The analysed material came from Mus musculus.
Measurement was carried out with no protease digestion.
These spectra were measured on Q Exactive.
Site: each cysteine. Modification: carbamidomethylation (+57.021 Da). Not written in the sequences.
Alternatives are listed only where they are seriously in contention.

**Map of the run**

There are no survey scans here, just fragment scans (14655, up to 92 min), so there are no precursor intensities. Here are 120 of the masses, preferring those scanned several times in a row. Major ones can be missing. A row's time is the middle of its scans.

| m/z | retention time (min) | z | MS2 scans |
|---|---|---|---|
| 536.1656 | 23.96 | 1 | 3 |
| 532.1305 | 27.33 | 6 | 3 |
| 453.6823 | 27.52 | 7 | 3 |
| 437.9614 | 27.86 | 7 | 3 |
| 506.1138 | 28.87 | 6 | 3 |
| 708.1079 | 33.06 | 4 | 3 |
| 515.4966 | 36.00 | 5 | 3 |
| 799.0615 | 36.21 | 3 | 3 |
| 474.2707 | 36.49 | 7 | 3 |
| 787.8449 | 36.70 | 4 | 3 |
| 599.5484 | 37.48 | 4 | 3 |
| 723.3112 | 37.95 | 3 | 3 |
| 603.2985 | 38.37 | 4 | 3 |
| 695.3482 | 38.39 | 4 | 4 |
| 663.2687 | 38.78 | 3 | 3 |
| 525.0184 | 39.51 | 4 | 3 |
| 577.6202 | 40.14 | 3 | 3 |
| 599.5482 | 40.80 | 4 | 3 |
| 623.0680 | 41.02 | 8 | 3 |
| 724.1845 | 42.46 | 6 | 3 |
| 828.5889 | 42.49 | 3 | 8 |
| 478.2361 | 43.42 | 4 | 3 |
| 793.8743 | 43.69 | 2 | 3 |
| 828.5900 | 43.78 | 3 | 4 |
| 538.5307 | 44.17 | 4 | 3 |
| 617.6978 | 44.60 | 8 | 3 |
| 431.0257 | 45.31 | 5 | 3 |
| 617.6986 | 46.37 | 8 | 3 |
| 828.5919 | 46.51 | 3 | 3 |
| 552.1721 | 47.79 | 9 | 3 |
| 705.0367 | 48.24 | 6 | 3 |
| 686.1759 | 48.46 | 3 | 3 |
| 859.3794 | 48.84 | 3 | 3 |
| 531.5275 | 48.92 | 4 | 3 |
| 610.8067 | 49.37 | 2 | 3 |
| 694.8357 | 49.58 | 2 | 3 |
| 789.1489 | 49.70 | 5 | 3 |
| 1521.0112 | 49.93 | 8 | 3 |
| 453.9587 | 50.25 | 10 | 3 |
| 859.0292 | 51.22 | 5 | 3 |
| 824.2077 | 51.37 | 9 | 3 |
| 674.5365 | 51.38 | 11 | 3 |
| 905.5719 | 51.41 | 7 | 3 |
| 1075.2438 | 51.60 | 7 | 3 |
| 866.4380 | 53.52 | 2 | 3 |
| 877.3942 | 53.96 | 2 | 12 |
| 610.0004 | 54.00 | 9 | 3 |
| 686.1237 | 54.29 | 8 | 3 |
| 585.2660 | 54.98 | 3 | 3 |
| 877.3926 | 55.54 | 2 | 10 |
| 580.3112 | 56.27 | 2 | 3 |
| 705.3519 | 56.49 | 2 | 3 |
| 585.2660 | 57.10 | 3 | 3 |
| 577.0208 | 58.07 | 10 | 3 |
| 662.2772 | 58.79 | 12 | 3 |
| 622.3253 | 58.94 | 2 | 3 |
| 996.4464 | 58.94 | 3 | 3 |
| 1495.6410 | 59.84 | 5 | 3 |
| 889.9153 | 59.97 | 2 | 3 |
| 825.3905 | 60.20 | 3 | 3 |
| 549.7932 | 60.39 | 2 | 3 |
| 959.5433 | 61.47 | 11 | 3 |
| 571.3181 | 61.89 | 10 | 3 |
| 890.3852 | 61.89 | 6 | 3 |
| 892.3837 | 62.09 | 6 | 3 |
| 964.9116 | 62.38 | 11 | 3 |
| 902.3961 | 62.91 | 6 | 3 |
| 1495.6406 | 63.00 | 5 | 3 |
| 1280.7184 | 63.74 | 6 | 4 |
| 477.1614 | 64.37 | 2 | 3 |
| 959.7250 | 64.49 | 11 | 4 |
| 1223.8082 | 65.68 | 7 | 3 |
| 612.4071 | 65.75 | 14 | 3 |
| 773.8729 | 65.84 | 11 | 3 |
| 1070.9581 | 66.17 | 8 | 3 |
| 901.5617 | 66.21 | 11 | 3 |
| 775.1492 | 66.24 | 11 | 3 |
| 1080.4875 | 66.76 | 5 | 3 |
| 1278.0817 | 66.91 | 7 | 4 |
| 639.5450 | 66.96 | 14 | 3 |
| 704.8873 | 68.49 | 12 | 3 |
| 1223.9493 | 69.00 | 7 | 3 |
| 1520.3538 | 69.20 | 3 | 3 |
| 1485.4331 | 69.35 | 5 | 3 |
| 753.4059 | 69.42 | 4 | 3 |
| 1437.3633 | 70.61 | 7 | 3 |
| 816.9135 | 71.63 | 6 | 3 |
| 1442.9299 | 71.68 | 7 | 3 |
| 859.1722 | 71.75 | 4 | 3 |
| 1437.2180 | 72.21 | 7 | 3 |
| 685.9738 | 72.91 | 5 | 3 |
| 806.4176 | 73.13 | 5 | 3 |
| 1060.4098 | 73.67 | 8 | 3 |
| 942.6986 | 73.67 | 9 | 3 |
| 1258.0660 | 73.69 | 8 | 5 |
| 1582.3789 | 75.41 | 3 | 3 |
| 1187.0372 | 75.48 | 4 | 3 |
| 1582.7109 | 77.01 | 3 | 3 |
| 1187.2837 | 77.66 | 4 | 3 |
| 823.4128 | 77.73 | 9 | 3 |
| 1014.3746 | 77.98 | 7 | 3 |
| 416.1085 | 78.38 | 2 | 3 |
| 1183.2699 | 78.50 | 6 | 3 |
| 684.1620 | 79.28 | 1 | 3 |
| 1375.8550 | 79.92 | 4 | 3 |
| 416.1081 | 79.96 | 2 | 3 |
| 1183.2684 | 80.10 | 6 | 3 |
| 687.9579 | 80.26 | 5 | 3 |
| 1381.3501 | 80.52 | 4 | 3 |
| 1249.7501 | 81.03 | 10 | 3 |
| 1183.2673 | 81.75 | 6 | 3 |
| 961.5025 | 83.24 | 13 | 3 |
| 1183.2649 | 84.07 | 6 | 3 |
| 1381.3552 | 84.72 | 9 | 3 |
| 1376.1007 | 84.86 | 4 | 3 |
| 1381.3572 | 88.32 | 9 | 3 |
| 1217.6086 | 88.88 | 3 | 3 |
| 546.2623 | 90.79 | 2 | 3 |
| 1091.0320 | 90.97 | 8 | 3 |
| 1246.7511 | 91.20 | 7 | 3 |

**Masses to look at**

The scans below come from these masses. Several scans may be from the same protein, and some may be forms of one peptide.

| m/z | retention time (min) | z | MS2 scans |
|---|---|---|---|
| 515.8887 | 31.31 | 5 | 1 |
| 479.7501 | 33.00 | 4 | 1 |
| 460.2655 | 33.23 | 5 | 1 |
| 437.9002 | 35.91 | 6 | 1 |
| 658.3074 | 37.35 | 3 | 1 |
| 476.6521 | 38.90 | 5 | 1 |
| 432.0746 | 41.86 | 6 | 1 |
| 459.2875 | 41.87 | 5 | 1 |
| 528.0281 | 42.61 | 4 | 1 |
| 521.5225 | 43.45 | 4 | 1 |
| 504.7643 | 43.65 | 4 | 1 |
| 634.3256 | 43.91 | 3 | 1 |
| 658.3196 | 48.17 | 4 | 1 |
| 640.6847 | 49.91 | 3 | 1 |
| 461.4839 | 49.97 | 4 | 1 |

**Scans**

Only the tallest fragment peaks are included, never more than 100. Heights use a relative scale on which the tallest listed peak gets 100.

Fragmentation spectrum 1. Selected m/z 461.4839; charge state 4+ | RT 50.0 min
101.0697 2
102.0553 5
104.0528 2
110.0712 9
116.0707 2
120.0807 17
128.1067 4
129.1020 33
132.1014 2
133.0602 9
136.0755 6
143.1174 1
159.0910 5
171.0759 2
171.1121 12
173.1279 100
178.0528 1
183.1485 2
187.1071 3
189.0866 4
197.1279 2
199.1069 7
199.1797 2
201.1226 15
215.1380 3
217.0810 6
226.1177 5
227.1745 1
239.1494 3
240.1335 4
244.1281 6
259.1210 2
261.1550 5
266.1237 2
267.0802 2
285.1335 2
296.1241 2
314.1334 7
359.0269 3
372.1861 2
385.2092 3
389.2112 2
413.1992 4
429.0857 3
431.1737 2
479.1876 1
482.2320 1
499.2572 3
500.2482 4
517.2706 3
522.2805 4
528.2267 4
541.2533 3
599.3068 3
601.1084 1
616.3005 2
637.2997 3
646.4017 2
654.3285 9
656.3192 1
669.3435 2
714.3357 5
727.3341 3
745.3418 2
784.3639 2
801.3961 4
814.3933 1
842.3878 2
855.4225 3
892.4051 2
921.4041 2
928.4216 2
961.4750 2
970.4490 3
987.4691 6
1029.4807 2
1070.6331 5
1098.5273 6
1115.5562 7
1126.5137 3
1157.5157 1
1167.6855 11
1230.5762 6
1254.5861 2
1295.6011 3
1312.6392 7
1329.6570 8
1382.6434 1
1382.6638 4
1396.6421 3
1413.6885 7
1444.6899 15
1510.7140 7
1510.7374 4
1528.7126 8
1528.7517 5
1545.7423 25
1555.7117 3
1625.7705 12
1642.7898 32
First choice: SLPTDVDKWFHQQKN
Conf.: 0.99
Interpreted peaks: a2 (173.1279) | y13 (1642.7898) | y12 (1545.7423) | imm. F (120.0807) | b2 (201.1226) | y11 (1444.6899) | int(PT-CO) (171.1121) | y13-NH3 (1625.7705) | imm. H (110.0712) | y5 (654.3285) | y1 (133.0602) | y12-NH3 (1528.7126) | y10 (1329.6570) | y10-NH3 (1312.6392) | int(PT) (199.1069) | int(PTD) (314.1334) | int(TD) (217.0810) | y2-NH3 (244.1281) | y7 (987.4691) | imm. W (159.0910) | y2 (261.1550) | y11-NH3++ (714.3357) | int(TD-CO) (189.0866) | y6 (801.3961) | int(PTDVD) (528.2267) | y4-NH3 (500.2482) | int(PTDV) (413.1992) | y5-NH3 (637.2997) | y7-NH3 (970.4490) | y4 (517.2706) | int(KWFH) (599.3068) | int(FHQQ) (541.2533) | y4-H2O (499.2572) | int(PTD-H2O) (296.1241) | imm. Q (101.0697) | int(HQ) (266.1237) | int(TDVD) (431.1737) | int(FH) (285.1335) | y3-NH3 (372.1861) | y6-NH3 (784.3639) | y3 (389.2112) | int(PTDVDK) (656.3192) | y11+++ (482.2320)

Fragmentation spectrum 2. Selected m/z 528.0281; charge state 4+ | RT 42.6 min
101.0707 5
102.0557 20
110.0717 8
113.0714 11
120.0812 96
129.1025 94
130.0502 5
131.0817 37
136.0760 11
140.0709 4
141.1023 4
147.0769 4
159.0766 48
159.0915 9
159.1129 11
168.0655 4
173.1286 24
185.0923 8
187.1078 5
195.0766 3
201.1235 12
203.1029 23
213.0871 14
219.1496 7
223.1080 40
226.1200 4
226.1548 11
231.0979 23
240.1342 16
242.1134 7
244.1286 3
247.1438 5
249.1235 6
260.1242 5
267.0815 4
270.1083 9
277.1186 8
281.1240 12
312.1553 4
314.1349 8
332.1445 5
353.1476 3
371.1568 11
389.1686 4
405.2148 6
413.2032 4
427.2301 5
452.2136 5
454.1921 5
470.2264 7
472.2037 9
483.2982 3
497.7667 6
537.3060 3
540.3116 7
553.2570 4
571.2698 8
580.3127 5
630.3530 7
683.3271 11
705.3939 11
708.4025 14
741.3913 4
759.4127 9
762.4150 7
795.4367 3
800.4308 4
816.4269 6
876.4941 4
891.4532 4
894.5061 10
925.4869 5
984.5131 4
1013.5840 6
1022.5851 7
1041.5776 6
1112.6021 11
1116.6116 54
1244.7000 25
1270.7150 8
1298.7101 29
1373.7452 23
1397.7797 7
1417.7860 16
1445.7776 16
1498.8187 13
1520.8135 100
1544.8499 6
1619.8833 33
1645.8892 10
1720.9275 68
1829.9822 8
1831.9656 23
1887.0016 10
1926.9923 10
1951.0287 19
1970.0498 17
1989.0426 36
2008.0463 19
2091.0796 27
First choice: TGTETVFEKPKEGPAKSVFG
Conf.: 0.99
Interpreted peaks: y14 (1520.8135) | imm. F (120.0812) | y16 (1720.9275) | y11 (1116.6116) | b2 (159.0766) | y2 (223.1080) | a2 (131.0817) | y15 (1619.8833) | y12 (1244.7000) | int(TV-CO) (173.1286) | y17-H2O (1831.9656) | int(TE) (231.0979) | y13 (1373.7452) | int(TE-CO) (203.1029) | imm. E (102.0557) | y18 (1951.0287) | y19 (2008.0463) | int(TE-H2O) (213.0871) | int(TV) (201.1235) | y7 (705.3939) | int(KP) (226.1548) | int(SV-CO) (159.1129) | b4-H2O (371.1568) | b18 (1887.0016) | b5-H2O (472.2037) | int(FE) (277.1186) | b6-H2O (571.2698) | int(TET-H2O) (314.1349) | int(VF-CO) (219.1496) | b3-H2O (242.1134) | y8 (762.4150) | int(FE-CO) (249.1235) | int(FEK) (405.2148) | b3 (260.1242) | y17++ (925.4869) | int(TET) (332.1445) | int(SV) (187.1078) | int(VF) (247.1438) | int(PKEGPA) (580.3127) | y9 (891.4532) | int(GPA) (226.1200) | b4 (389.1686) | y5 (537.3060)

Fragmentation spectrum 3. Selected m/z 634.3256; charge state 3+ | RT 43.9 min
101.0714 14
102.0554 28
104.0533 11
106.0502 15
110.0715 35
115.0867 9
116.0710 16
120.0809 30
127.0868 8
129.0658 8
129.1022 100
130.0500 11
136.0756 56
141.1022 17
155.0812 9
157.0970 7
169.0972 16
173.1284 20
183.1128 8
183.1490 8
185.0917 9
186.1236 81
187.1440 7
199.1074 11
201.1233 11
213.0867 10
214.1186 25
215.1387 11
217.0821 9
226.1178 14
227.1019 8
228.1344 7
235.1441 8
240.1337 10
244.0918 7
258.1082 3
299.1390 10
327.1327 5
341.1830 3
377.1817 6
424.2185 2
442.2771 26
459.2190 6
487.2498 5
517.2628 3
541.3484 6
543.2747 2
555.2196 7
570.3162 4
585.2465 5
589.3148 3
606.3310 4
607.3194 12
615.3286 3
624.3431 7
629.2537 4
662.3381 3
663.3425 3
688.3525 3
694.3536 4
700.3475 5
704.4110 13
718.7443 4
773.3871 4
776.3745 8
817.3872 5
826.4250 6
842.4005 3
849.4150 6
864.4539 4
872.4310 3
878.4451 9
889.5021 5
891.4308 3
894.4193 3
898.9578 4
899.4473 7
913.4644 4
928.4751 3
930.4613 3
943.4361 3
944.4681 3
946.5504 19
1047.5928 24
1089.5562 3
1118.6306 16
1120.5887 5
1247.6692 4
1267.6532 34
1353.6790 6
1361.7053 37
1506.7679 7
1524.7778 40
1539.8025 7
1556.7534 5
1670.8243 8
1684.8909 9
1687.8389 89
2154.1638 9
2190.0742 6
First choice: NVYYNEATGGKYVPRAV
Conf.: 0.99
Interpreted peaks: y15 (1687.8389) | a2 (186.1236) | imm. Y (136.0756) | y14 (1524.7778) | y13 (1361.7053) | imm. E (102.0554) | y4 (442.2771) | b2 (214.1186) | y10 (1047.5928) | y9 (946.5504) | y11 (1118.6306) | y6 (704.4110) | y15-NH3 (1670.8243) | y12++ (624.3431) | y14-H2O (1506.7679) | y5 (541.3484) | b3 (377.1817) | b14 (1556.7534) | y12 (1247.6692) | y12-H2O++ (615.3286)

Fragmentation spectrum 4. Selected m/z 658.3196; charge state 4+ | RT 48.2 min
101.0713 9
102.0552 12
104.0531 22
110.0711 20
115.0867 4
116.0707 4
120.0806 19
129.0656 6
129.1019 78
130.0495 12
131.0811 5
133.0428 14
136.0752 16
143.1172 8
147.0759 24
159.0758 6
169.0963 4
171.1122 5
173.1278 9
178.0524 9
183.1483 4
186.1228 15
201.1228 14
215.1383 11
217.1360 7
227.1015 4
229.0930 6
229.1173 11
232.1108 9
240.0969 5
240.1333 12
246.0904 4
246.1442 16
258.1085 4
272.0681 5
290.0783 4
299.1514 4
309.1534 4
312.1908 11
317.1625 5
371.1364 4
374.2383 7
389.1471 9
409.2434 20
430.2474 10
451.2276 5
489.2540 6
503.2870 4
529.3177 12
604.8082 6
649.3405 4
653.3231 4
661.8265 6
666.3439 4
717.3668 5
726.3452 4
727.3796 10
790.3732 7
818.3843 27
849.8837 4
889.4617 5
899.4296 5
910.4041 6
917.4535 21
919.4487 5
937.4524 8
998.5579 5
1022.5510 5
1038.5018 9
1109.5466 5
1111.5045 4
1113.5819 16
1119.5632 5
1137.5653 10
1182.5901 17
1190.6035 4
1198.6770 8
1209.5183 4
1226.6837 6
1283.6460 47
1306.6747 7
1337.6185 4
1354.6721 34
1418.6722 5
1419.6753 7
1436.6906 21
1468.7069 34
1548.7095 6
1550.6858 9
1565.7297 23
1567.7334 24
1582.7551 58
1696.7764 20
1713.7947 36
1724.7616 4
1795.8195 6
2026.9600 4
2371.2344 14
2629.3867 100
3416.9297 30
First choice: GKMIVECVMNNATCTRVYEKVQ
Conf.: 0.99
Interpreted peaks: y13 (1582.7551) | y10 (1283.6460) | y14 (1713.7947) | y11 (1354.6721) | y12 (1468.7069) | b7 (818.3843) | y1 (147.0759) | y13-NH3 (1565.7297) | imm. M (104.0531) | b8 (917.4535) | y14-NH3 (1696.7764) | y9 (1182.5901) | imm. Y (136.0752) | y2 (246.1442) | b2 (186.1228) | imm. C(cam) (133.0428) | y1-NH3 (130.0495) | imm. E (102.0552) | b5 (529.3177) | y2-NH3 (229.1173) | b4 (430.2474) | imm. Q (101.0713) | int(VEC) (389.1471) | y3 (374.2383) | y1-H2O (129.0656) | int(NN) (229.0930) | a8 (889.4617) | b3 (317.1625) | int(EC-H2O) (272.0681) | y8 (1022.5510) | int(MN) (246.0904) | y5 (666.3439) | y12-NH3++ (726.3452) | int(VEC-H2O) (371.1364) | b2-NH3 (169.0963) | int(EC) (290.0783) | b3-H2O (299.1514)

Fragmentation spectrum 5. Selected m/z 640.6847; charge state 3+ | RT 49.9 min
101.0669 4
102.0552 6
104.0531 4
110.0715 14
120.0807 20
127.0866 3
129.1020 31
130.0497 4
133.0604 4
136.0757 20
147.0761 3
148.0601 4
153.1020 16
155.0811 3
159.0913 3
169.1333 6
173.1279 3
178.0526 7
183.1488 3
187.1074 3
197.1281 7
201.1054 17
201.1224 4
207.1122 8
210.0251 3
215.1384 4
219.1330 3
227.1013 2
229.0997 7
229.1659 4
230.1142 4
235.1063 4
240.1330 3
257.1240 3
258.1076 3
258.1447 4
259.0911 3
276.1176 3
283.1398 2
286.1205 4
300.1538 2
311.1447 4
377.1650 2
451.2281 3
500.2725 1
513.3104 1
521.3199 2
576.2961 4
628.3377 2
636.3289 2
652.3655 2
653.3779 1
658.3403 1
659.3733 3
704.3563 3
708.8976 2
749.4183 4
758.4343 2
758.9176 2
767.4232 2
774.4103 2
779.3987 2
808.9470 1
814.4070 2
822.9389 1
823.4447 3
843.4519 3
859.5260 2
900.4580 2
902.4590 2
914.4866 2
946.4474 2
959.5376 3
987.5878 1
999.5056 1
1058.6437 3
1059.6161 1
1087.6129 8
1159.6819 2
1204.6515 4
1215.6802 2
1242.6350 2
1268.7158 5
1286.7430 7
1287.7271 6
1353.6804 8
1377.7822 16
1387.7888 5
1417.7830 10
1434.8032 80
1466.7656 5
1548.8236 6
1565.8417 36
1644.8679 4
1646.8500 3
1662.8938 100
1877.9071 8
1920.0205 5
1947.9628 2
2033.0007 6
First choice: SGIPMGPPRLPLQKATQE
Conf.: 0.98
Interpreted peaks: y15 (1662.8938) | y13 (1434.8032) | y14 (1565.8417) | int(PM-CO) (201.1054) | y12 (1377.7822) | y13-NH3 (1417.7830) | int(PM) (229.0997) | imm. E (102.0552) | y14-NH3 (1548.8236) | precursor (1920.0205) | int(TQ) (230.1142) | y1 (148.0601) | imm. M (104.0531) | y5 (576.2961) | y1-H2O (130.0497) | b3 (258.1447) | int(PMG) (286.1205) | y2-H2O (258.1076) | y15-NH3++ (823.4447) | b3-H2O (240.1330) | int(GP) (155.0811) | y6 (704.3563) | y2 (276.1176) | int(GP-CO) (127.0866) | y2-NH3 (259.0911) | y3 (377.1650) | y13-H2O++ (708.8976) | y8 (914.4866) | int(PMGPPR) (636.3289) | y15-H2O++ (822.9389)

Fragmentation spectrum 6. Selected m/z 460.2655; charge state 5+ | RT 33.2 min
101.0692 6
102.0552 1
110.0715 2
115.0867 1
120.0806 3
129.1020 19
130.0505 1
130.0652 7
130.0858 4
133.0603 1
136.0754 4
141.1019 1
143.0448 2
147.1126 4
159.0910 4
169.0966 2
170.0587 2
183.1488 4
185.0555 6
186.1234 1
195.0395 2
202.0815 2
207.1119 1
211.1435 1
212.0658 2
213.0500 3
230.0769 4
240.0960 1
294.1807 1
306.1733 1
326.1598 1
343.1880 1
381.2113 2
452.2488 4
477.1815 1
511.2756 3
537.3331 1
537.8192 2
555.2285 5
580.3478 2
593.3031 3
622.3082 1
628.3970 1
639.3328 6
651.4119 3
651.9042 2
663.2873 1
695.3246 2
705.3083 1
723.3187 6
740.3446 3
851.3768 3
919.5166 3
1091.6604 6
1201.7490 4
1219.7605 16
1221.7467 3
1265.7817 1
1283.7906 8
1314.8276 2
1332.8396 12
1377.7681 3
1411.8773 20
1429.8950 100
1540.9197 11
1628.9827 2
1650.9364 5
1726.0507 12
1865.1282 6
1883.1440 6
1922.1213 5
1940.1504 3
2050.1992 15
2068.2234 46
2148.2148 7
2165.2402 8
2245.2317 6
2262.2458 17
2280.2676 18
First choice: DNWRPAQPLKNRKIKASFK
Conf.: 0.99
Interpreted peaks: y12 (1429.8950) | y17 (2068.2234) | y12-H2O (1411.8773) | y1-H2O (129.1020) | y10 (1219.7605) | y17-H2O (2050.1992) | y15 (1726.0507) | y11 (1332.8396) | y13-NH3 (1540.9197) | y18-NH3 (2165.2402) | y9 (1091.6604) | b6-NH3 (723.3187) | y16-NH3 (1865.1282) | imm. Q (101.0692) | b4-NH3 (555.2285) | y1 (147.1126) | y1-NH3 (130.0858) | int(PL-CO) (183.1488) | imm. W (159.0910) | y10-H2O (1201.7490) | b2 (230.0769) | y4 (452.2488) | imm. F (120.0806) | b2-NH3 (213.0500) | int(WRPA) (511.2756) | b6 (740.3446) | b7-NH3 (851.3768) | y11-H2O (1314.8276) | b2-H2O (212.0658) | a2 (202.0815) | y5 (580.3478) | y3 (381.2113) | int(PA) (169.0966) | y9-NH3++ (537.8192) | y14 (1628.9827) | y9-H2O++ (537.3331) | y2 (294.1807) | int(PA-CO) (141.1019) | int(WR) (343.1880) | int(PL) (211.1435)

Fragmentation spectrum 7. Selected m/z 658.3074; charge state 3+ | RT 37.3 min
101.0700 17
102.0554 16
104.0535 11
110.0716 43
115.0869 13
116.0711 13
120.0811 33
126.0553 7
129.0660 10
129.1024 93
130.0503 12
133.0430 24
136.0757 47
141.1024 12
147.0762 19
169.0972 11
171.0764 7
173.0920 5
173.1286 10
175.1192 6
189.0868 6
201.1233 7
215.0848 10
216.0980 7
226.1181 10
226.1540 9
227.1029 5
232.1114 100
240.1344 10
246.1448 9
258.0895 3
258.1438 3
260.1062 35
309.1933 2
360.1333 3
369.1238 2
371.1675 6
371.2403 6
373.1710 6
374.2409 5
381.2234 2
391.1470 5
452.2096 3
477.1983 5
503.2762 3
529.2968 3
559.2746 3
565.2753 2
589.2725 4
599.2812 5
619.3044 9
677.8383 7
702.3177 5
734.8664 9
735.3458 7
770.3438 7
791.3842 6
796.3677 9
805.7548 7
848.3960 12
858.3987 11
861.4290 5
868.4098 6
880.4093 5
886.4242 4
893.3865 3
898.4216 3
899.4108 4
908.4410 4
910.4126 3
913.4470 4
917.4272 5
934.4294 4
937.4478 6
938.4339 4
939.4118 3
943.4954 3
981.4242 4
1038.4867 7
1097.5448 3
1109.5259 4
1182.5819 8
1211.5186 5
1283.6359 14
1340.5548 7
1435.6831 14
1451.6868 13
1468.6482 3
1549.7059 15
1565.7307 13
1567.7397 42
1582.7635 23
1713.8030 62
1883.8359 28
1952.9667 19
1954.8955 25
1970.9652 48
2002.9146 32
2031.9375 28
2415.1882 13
Compared with scan 4, the neutral mass is about 657.35 Da lighter. The peaks in common include scan 4's y1, y2, y3, y9, y10, y13 and y14. Shifted by that mass: that scan's b8 to 260.1062 (b2 here).
First choice: CVMNNATCTRVYEKVQ
Conf.: 0.99
Interpreted peaks: a2 (232.1114) | y14 (1713.8030) | imm. Y (136.0757) | b2 (260.1062) | a1 (133.0430) | y13 (1582.7635) | y1 (147.0762) | imm. Q (101.0700) | imm. E (102.0554) | y10 (1283.6359) | y12-NH3 (1451.6868) | y13-NH3 (1565.7307) | y14-H2O++ (848.3960) | y1-NH3 (130.0503) | imm. M (104.0535) | y1-H2O (129.0660) | y12++ (734.8664) | y2 (246.1448) | y9 (1182.5819) | y11++ (677.8383) | b3 (391.1470) | y3 (374.2409) | y4 (503.2762) | y15-NH3++ (898.4216) | int(MNN) (360.1333)

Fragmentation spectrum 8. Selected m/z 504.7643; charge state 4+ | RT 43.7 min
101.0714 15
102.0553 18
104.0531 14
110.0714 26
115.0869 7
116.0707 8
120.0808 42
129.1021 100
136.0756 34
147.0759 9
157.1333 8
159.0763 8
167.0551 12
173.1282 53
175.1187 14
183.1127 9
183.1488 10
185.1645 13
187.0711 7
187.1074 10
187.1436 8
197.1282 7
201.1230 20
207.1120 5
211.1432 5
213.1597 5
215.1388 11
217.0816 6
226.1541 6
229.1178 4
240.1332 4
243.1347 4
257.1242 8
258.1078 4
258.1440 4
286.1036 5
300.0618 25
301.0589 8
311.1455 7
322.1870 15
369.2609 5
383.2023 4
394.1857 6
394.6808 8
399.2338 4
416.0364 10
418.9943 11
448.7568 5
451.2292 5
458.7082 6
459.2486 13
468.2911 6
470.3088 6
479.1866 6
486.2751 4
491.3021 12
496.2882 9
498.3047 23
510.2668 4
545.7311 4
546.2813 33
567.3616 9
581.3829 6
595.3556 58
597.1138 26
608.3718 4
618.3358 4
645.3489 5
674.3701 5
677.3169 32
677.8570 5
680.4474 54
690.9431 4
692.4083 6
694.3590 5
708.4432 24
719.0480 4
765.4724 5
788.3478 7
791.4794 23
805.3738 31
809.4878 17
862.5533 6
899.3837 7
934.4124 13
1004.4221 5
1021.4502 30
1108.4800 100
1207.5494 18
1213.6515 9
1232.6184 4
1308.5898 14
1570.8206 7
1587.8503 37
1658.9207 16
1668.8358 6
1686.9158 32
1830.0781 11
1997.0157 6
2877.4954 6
First choice: VLREPITVSSEQMSHFR
Conf.: 0.99
Interpreted peaks: y9 (1108.4800) | b5 (595.3556) | a6 (680.4474) | int(TV-CO) (173.1282) | imm. F (120.0808) | y4 (546.2813) | y5 (677.3169) | y6 (805.3738) | y8 (1021.4502) | imm. H (110.0714) | b6 (708.4432) | b7-H2O (791.4794) | b4 (498.3047) | int(TV) (201.1230) | y10 (1207.5494) | imm. E (102.0553) | b7 (809.4878) | imm. Q (101.0714) | y2 (322.1870) | y1 (175.1187) | y11 (1308.5898) | imm. M (104.0531) | y3 (459.2486) | y7 (934.4124) | a2 (185.1645) | int(IT) (215.1388) | int(PI-CO) (183.1488) | int(VS) (187.1074) | int(LREP) (496.2882) | int(TV-H2O) (183.1127) | a5 (567.3616) | int(IT-CO) (187.1436) | y6-NH3++ (394.6808) | y6-NH3 (788.3478) | int(IT-H2O) (197.1282) | y6-H2O++ (394.1857) | y7-H2O++ (458.7082) | int(SE) (217.0816) | a4 (470.3088) | y8-NH3 (1004.4221) | b3 (369.2609) | int(PI) (211.1432) | b2 (213.1597) | int(REP) (383.2023) | int(LRE) (399.2338) | int(EQ) (258.1078)

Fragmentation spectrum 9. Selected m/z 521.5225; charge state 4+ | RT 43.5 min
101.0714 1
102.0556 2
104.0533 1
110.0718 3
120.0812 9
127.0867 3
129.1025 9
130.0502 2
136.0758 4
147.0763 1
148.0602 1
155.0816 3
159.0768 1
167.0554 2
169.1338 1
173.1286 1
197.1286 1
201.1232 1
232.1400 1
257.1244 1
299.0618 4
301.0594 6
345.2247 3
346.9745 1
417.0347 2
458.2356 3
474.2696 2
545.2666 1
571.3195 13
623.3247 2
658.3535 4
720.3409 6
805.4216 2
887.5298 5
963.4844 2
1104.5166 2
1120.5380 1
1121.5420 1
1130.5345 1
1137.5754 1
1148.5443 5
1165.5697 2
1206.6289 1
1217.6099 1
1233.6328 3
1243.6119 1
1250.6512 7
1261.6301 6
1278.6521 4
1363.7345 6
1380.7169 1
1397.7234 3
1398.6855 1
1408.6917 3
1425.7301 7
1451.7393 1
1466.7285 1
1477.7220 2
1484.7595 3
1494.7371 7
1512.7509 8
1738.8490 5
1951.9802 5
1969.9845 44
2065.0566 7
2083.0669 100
First choice: (+42.01)-SRRYDSRTTIFSPEGRL
Conf.: 0.99
Interpreted peaks: precursor (2083.0669) | y5 (571.3195) | imm. F (120.0812) | b12 (1512.7509) | b11 (1425.7301) | b12-H2O (1494.7371) | b10-NH3 (1261.6301) | b5 (720.3409) | y12 (1363.7345) | b9-NH3 (1148.5443) | b14 (1738.8490) | b16 (1951.9802) | imm. Y (136.0758) | b10 (1278.6521) | y6 (658.3535) | b11-NH3 (1408.6917) | y3 (345.2247) | a12 (1484.7595) | a11 (1397.7234) | y4 (474.2696) | a1 (102.0556) | y7 (805.4216) | b7 (963.4844) | b9 (1165.5697) | b1 (130.0502) | a9 (1137.5754)

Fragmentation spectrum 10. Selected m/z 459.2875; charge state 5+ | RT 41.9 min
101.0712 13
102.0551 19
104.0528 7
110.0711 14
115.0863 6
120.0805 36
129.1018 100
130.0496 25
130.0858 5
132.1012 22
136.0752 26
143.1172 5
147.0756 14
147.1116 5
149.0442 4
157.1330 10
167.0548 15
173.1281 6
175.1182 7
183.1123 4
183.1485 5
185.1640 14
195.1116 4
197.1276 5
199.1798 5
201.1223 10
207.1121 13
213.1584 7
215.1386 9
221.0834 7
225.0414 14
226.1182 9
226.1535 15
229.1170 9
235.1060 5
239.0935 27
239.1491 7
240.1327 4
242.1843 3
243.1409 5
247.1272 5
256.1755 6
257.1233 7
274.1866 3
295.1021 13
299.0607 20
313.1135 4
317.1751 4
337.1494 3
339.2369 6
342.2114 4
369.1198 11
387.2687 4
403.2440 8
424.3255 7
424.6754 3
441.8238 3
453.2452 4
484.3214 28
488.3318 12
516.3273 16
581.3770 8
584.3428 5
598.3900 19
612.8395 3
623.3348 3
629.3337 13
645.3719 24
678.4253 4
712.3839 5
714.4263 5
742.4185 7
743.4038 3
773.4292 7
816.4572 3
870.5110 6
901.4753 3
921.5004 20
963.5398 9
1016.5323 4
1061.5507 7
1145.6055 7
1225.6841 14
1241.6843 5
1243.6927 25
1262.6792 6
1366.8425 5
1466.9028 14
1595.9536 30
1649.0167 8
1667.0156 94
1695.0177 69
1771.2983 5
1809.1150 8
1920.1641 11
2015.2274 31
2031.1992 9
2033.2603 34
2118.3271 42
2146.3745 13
First choice: AIRSSNLKQLKKVEVPKLLQ
Conf.: 0.90
Interpreted peaks: a15 (1667.0156) | b15 (1695.0177) | b18 (2033.2603) | b18-H2O (2015.2274) | b14 (1595.9536) | y1-NH3 (130.0496) | imm. E (102.0551) | y5 (598.3900) | y1 (147.0756) | b13 (1466.9028) | b6 (629.3337) | imm. Q (101.0712) | b17 (1920.1641) | a2 (157.1330) | b7 (742.4185) | b8 (870.5110) | int(PKL) (339.2369) | a7 (714.4263) | b18+++ (678.4253)

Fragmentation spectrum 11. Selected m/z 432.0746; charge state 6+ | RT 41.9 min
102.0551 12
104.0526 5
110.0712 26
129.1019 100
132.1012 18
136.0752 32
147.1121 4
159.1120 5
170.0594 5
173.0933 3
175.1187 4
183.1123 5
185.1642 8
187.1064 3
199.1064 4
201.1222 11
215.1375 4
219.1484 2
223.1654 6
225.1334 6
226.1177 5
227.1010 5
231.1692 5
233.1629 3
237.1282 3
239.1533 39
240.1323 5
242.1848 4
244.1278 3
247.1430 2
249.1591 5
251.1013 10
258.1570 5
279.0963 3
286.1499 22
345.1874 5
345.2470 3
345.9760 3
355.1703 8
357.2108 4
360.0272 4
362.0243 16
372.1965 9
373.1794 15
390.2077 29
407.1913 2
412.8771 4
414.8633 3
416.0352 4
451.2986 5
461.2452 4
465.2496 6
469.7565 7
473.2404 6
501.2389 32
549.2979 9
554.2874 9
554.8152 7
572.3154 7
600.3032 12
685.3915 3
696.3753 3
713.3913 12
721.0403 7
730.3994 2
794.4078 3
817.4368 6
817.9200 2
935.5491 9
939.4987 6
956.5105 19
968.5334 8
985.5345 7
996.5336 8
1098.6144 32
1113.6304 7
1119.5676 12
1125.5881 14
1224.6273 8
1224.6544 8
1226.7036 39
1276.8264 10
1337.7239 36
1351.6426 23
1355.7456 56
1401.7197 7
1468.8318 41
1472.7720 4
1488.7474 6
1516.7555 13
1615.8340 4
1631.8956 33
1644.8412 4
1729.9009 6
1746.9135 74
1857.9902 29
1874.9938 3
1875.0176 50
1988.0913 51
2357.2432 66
First choice: RESQVLKDYLEKYPRSRAHVL
Conf.: 0.99
Interpreted peaks: y14 (1746.9135) | b19 (2357.2432) | y11 (1355.7456) | y16 (1988.0913) | y15 (1875.0176) | y12 (1468.8318) | y10 (1226.7036) | y11-H2O (1337.7239) | y13 (1631.8956) | y9 (1098.6144) | imm. Y (136.0752) | b4 (501.2389) | y15-NH3 (1857.9902) | imm. H (110.0712) | b2 (286.1499) | b8 (956.5105) | y1 (132.1012) | b3 (373.1794) | imm. E (102.0551) | b6 (713.3913) | b5 (600.3032) | b9 (1119.5676) | int(DY-CO) (251.1013) | y8 (935.5491) | b3-H2O (355.1703) | b8-H2O++ (469.7565) | a5 (572.3154) | a4 (473.2404) | y14-NH3 (1729.9009) | a3 (345.1874) | y2 (231.1692) | a2 (258.1570) | int(LK) (242.1848) | b12-NH3 (1472.7720) | int(LKD) (357.2108) | int(KD) (244.1278) | int(DY) (279.0963) | a6 (685.3915) | int(KDY) (407.1913) | b13-H2O++ (817.9200)

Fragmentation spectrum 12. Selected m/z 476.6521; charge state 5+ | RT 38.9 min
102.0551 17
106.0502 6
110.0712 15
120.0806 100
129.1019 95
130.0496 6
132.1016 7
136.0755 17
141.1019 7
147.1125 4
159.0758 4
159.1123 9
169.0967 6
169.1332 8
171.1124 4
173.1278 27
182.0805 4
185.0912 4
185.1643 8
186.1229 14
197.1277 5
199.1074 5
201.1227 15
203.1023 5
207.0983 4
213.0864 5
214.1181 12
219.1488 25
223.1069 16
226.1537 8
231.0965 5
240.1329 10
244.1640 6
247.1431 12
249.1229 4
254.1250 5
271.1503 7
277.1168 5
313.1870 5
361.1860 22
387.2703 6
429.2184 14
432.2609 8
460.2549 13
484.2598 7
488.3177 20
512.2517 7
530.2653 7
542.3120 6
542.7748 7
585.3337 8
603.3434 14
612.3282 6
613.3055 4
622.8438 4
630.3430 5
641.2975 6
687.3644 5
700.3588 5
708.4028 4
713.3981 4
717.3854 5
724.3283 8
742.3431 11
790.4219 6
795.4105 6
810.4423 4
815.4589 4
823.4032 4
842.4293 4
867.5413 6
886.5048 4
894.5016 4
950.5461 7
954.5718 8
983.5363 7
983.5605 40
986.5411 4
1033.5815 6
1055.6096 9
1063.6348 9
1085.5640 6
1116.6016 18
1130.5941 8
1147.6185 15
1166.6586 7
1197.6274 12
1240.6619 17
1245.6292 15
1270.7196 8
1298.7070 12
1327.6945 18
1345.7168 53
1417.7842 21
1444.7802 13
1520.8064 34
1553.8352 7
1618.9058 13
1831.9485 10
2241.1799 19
Compared with scan 2, the neutral mass is about 270.14 Da heavier. Shared peaks include that scan's y2, y11 and y14. Shifted by that mass: scan 2's b2 to 429.2184 (b4 here), b3 to 530.2653 (b5 here).
First choice: NRTGTETVFEKPKEGPAKSVFG
Conf.: 0.90
Interpreted peaks: imm. F (120.0806) | y14 (1520.8064) | y11 (1116.6016) | imm. E (102.0551) | y2 (223.1069) | b4 (429.2184) | b7-H2O (742.3431) | y17-H2O (1831.9485) | b5-H2O (512.2517) | b2 (271.1503) | b5 (530.2653) | b6-H2O (641.2975) | b2-NH3 (254.1250) | y15++ (810.4423)

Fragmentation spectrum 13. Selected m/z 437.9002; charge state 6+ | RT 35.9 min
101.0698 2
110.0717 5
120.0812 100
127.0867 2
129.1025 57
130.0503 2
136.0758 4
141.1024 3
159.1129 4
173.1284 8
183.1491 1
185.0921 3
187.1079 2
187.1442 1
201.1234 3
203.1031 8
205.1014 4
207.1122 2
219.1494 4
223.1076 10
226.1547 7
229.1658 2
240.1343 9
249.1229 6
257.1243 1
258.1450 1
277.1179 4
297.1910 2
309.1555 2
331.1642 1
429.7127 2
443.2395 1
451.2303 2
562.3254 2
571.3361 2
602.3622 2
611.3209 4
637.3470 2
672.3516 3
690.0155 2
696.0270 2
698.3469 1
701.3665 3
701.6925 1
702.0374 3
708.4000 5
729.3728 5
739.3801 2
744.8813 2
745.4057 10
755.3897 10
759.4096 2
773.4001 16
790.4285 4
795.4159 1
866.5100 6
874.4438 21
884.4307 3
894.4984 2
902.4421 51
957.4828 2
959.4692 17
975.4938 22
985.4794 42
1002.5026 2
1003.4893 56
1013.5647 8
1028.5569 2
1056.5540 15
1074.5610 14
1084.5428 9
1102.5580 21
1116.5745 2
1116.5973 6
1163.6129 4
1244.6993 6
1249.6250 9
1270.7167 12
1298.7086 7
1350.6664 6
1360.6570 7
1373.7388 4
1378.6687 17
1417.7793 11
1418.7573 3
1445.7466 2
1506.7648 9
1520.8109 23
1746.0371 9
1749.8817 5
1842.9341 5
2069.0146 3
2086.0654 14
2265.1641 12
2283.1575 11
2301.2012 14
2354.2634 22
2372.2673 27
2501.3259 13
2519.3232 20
Relative to scan 12, this peptide measures about 243.13 Da heavier. Shared peaks include that scan's y2, y11 and y14. Shifted by that mass: scan 12's b4 to 672.3516 (b6 here), b5 to 773.4001 (b7 here).
First choice: SRNRTGTETVFEKPKEGPAKSVFG
Conf.: 0.99
Interpreted peaks: imm. F (120.0812) | b9 (1003.4893) | b8 (902.4421) | b9-H2O (985.4794) | y14 (1520.8109) | a9 (975.4938) | b10 (1102.5580) | a8 (874.4438) | b12 (1378.6687) | b7 (773.4001) | a10 (1074.5610) | b21 (2301.2012) | b19 (2086.0654) | y21 (2265.1641) | a7 (745.4057) | y2 (223.1076) | b7-H2O (755.3897) | b11 (1249.6250) | b10-H2O (1084.5428) | b13 (1506.7648) | int(EK-H2O) (240.1343) | int(TV-CO) (173.1284) | int(KP) (226.1547) | b12-H2O (1360.6570) | y11 (1116.5973) | y12 (1244.6993) | a12 (1350.6664) | int(FE-CO) (249.1229) | b16-H2O (1842.9341) | int(SV-CO) (159.1129) | y13 (1373.7388) | int(FE) (277.1179) | b8-H2O (884.4307) | b6 (672.3516) | int(TV) (201.1234) | int(SV) (187.1079) | b19+++ (696.0270) | int(PAK) (297.1910) | b13-H2O++ (744.8813) | int(EK) (258.1450)

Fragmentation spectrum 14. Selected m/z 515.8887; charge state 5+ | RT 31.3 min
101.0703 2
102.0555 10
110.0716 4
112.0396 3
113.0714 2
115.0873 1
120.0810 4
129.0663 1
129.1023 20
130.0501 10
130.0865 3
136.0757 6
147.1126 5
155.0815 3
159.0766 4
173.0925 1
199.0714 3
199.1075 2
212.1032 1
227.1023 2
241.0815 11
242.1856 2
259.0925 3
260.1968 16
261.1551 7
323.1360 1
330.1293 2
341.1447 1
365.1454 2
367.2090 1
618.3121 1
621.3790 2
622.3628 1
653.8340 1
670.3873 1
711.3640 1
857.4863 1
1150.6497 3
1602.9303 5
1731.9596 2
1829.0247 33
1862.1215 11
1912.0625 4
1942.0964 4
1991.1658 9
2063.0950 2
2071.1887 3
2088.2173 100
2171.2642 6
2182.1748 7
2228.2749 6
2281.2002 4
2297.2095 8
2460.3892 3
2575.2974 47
First choice: (+42.01)-SEAGTPEGPIKKKRPPVKEEDLK
Conf.: 0.90
Interpreted peaks: y18 (2088.2173) | y1-H2O (129.1023) | y2 (260.1968) | b2-H2O (241.0815) | y16 (1862.1215) | a1 (102.0555) | b1 (130.0501) | y17 (1991.1658) | y19-H2O (2171.2642) | y20-H2O (2228.2749) | y1 (147.1126) | int(GT) (159.0766) | y21-NH3++ (1150.6497) | b2 (259.0925) | y1-NH3 (130.0865) | y18-NH3 (2071.1887) | int(GP) (155.0815) | int(PE) (227.1023) | int(TP) (199.1075) | b3 (330.1293) | int(AG-CO) (101.0703) | y2-H2O (242.1856) | y16+++ (621.3790) | int(AG) (129.0663)

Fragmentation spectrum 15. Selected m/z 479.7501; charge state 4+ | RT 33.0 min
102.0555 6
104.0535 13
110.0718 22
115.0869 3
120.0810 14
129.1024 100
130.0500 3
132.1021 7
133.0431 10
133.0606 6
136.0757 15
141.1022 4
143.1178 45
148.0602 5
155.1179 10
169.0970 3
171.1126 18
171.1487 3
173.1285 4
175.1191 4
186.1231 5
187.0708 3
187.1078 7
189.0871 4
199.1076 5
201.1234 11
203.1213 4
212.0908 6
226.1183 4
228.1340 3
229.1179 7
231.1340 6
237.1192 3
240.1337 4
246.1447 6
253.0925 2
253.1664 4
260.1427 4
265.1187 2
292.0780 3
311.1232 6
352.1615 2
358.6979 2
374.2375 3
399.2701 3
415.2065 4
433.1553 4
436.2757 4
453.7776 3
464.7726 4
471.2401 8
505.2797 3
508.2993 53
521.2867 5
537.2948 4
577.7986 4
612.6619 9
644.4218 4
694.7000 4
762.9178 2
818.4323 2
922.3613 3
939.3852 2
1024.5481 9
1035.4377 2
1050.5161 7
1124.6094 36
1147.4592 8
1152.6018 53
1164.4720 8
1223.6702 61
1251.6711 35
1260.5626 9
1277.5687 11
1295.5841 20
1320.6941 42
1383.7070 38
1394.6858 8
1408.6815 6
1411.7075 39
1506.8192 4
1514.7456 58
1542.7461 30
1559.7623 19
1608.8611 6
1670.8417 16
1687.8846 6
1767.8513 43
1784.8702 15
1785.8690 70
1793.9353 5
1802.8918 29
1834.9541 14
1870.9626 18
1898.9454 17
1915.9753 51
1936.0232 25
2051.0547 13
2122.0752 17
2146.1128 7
First choice: IRTHISRCQVCMKNL
Conf.: 0.99
Interpreted peaks: y14-NH3 (1785.8690) | a10 (1223.6702) | a12 (1514.7456) | b9 (1152.6018) | b4 (508.2993) | precursor (1915.9753) | b14-NH3 (1767.8513) | b11 (1411.7075) | a11 (1383.7070) | a9 (1124.6094) | b10 (1251.6711) | b12 (1542.7461) | y14 (1802.8918) | imm. H (110.0718) | y10 (1295.5841) | b13 (1670.8417) | b14 (1784.8702) | imm. M (104.0535) | imm. C(cam) (133.0431) | b8 (1024.5481) | b11+++ (471.2401) | b11-NH3 (1394.6858) | y1 (132.1021) | y2-NH3 (229.1179) | y2 (246.1447) | y11 (1408.6815) | b3++ (186.1231) | b2-NH3 (253.1664) | y3 (374.2375) | y4 (505.2797) | y2-H2O (228.1340) | y8-NH3 (1035.4377)

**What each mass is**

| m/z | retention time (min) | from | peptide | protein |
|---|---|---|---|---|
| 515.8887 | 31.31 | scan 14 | (+42.01)-SEAGTPEGPIKKKRPPVKEEDLK | Mustn1 |
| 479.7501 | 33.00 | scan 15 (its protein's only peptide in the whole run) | IRTHISRCQVCMKNL | Col4a2 (rests on one peptide) |
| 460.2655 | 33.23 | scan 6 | DNWRPAQPLKNRKIKASFK | Ca2 |
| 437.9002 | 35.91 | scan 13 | SRNRTGTETVFEKPKEGPAKSVFG | Mustn1 |
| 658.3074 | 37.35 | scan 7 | CVMNNATCTRVYEKVQ | Fabp5 |
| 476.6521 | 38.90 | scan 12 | NRTGTETVFEKPKEGPAKSVFG | Mustn1 |
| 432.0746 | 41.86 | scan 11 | RESQVLKDYLEKYPRSRAHVL | Pga5 |
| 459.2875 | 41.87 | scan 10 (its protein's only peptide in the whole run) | AIRSSNLKQLKKVEVPKLLQ | Lmod1 (rests on one peptide) |
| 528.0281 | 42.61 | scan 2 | TGTETVFEKPKEGPAKSVFG | Mustn1 |
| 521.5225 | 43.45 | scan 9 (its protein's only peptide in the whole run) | (+42.01)-SRRYDSRTTIFSPEGRL | Psma4 (rests on one peptide) |
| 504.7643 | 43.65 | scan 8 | VLREPITVSSEQMSHFR | Ca2 |
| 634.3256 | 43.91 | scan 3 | NVYYNEATGGKYVPRAV | Tubb4b |
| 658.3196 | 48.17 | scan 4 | GKMIVECVMNNATCTRVYEKVQ | Fabp5 |
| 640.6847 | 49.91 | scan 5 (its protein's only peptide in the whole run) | SGIPMGPPRLPLQKATQE | Npl (rests on one peptide) |
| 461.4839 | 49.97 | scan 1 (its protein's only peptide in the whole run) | SLPTDVDKWFHQQKN | Ppa1 (rests on one peptide) |

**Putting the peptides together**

- Scans 2, 12, 13 and 14: 4 peptides of Musculoskeletal embryonic nuclear protein 1 (Mustn1, Q99JI1). These scans cover residues 2-24 and 59-82 of its 82 residues.
- Scans 4 and 7: 2 peptides of Fatty acid-binding protein 5 (Fabp5, Q05816). These scans cover residues 114-135 of its 135 residues.
- Scans 6 and 8: 2 peptides of Carbonic anhydrase 2 (Ca2, P00920). These scans cover residues 210-226 and 242-260 of its 260 residues.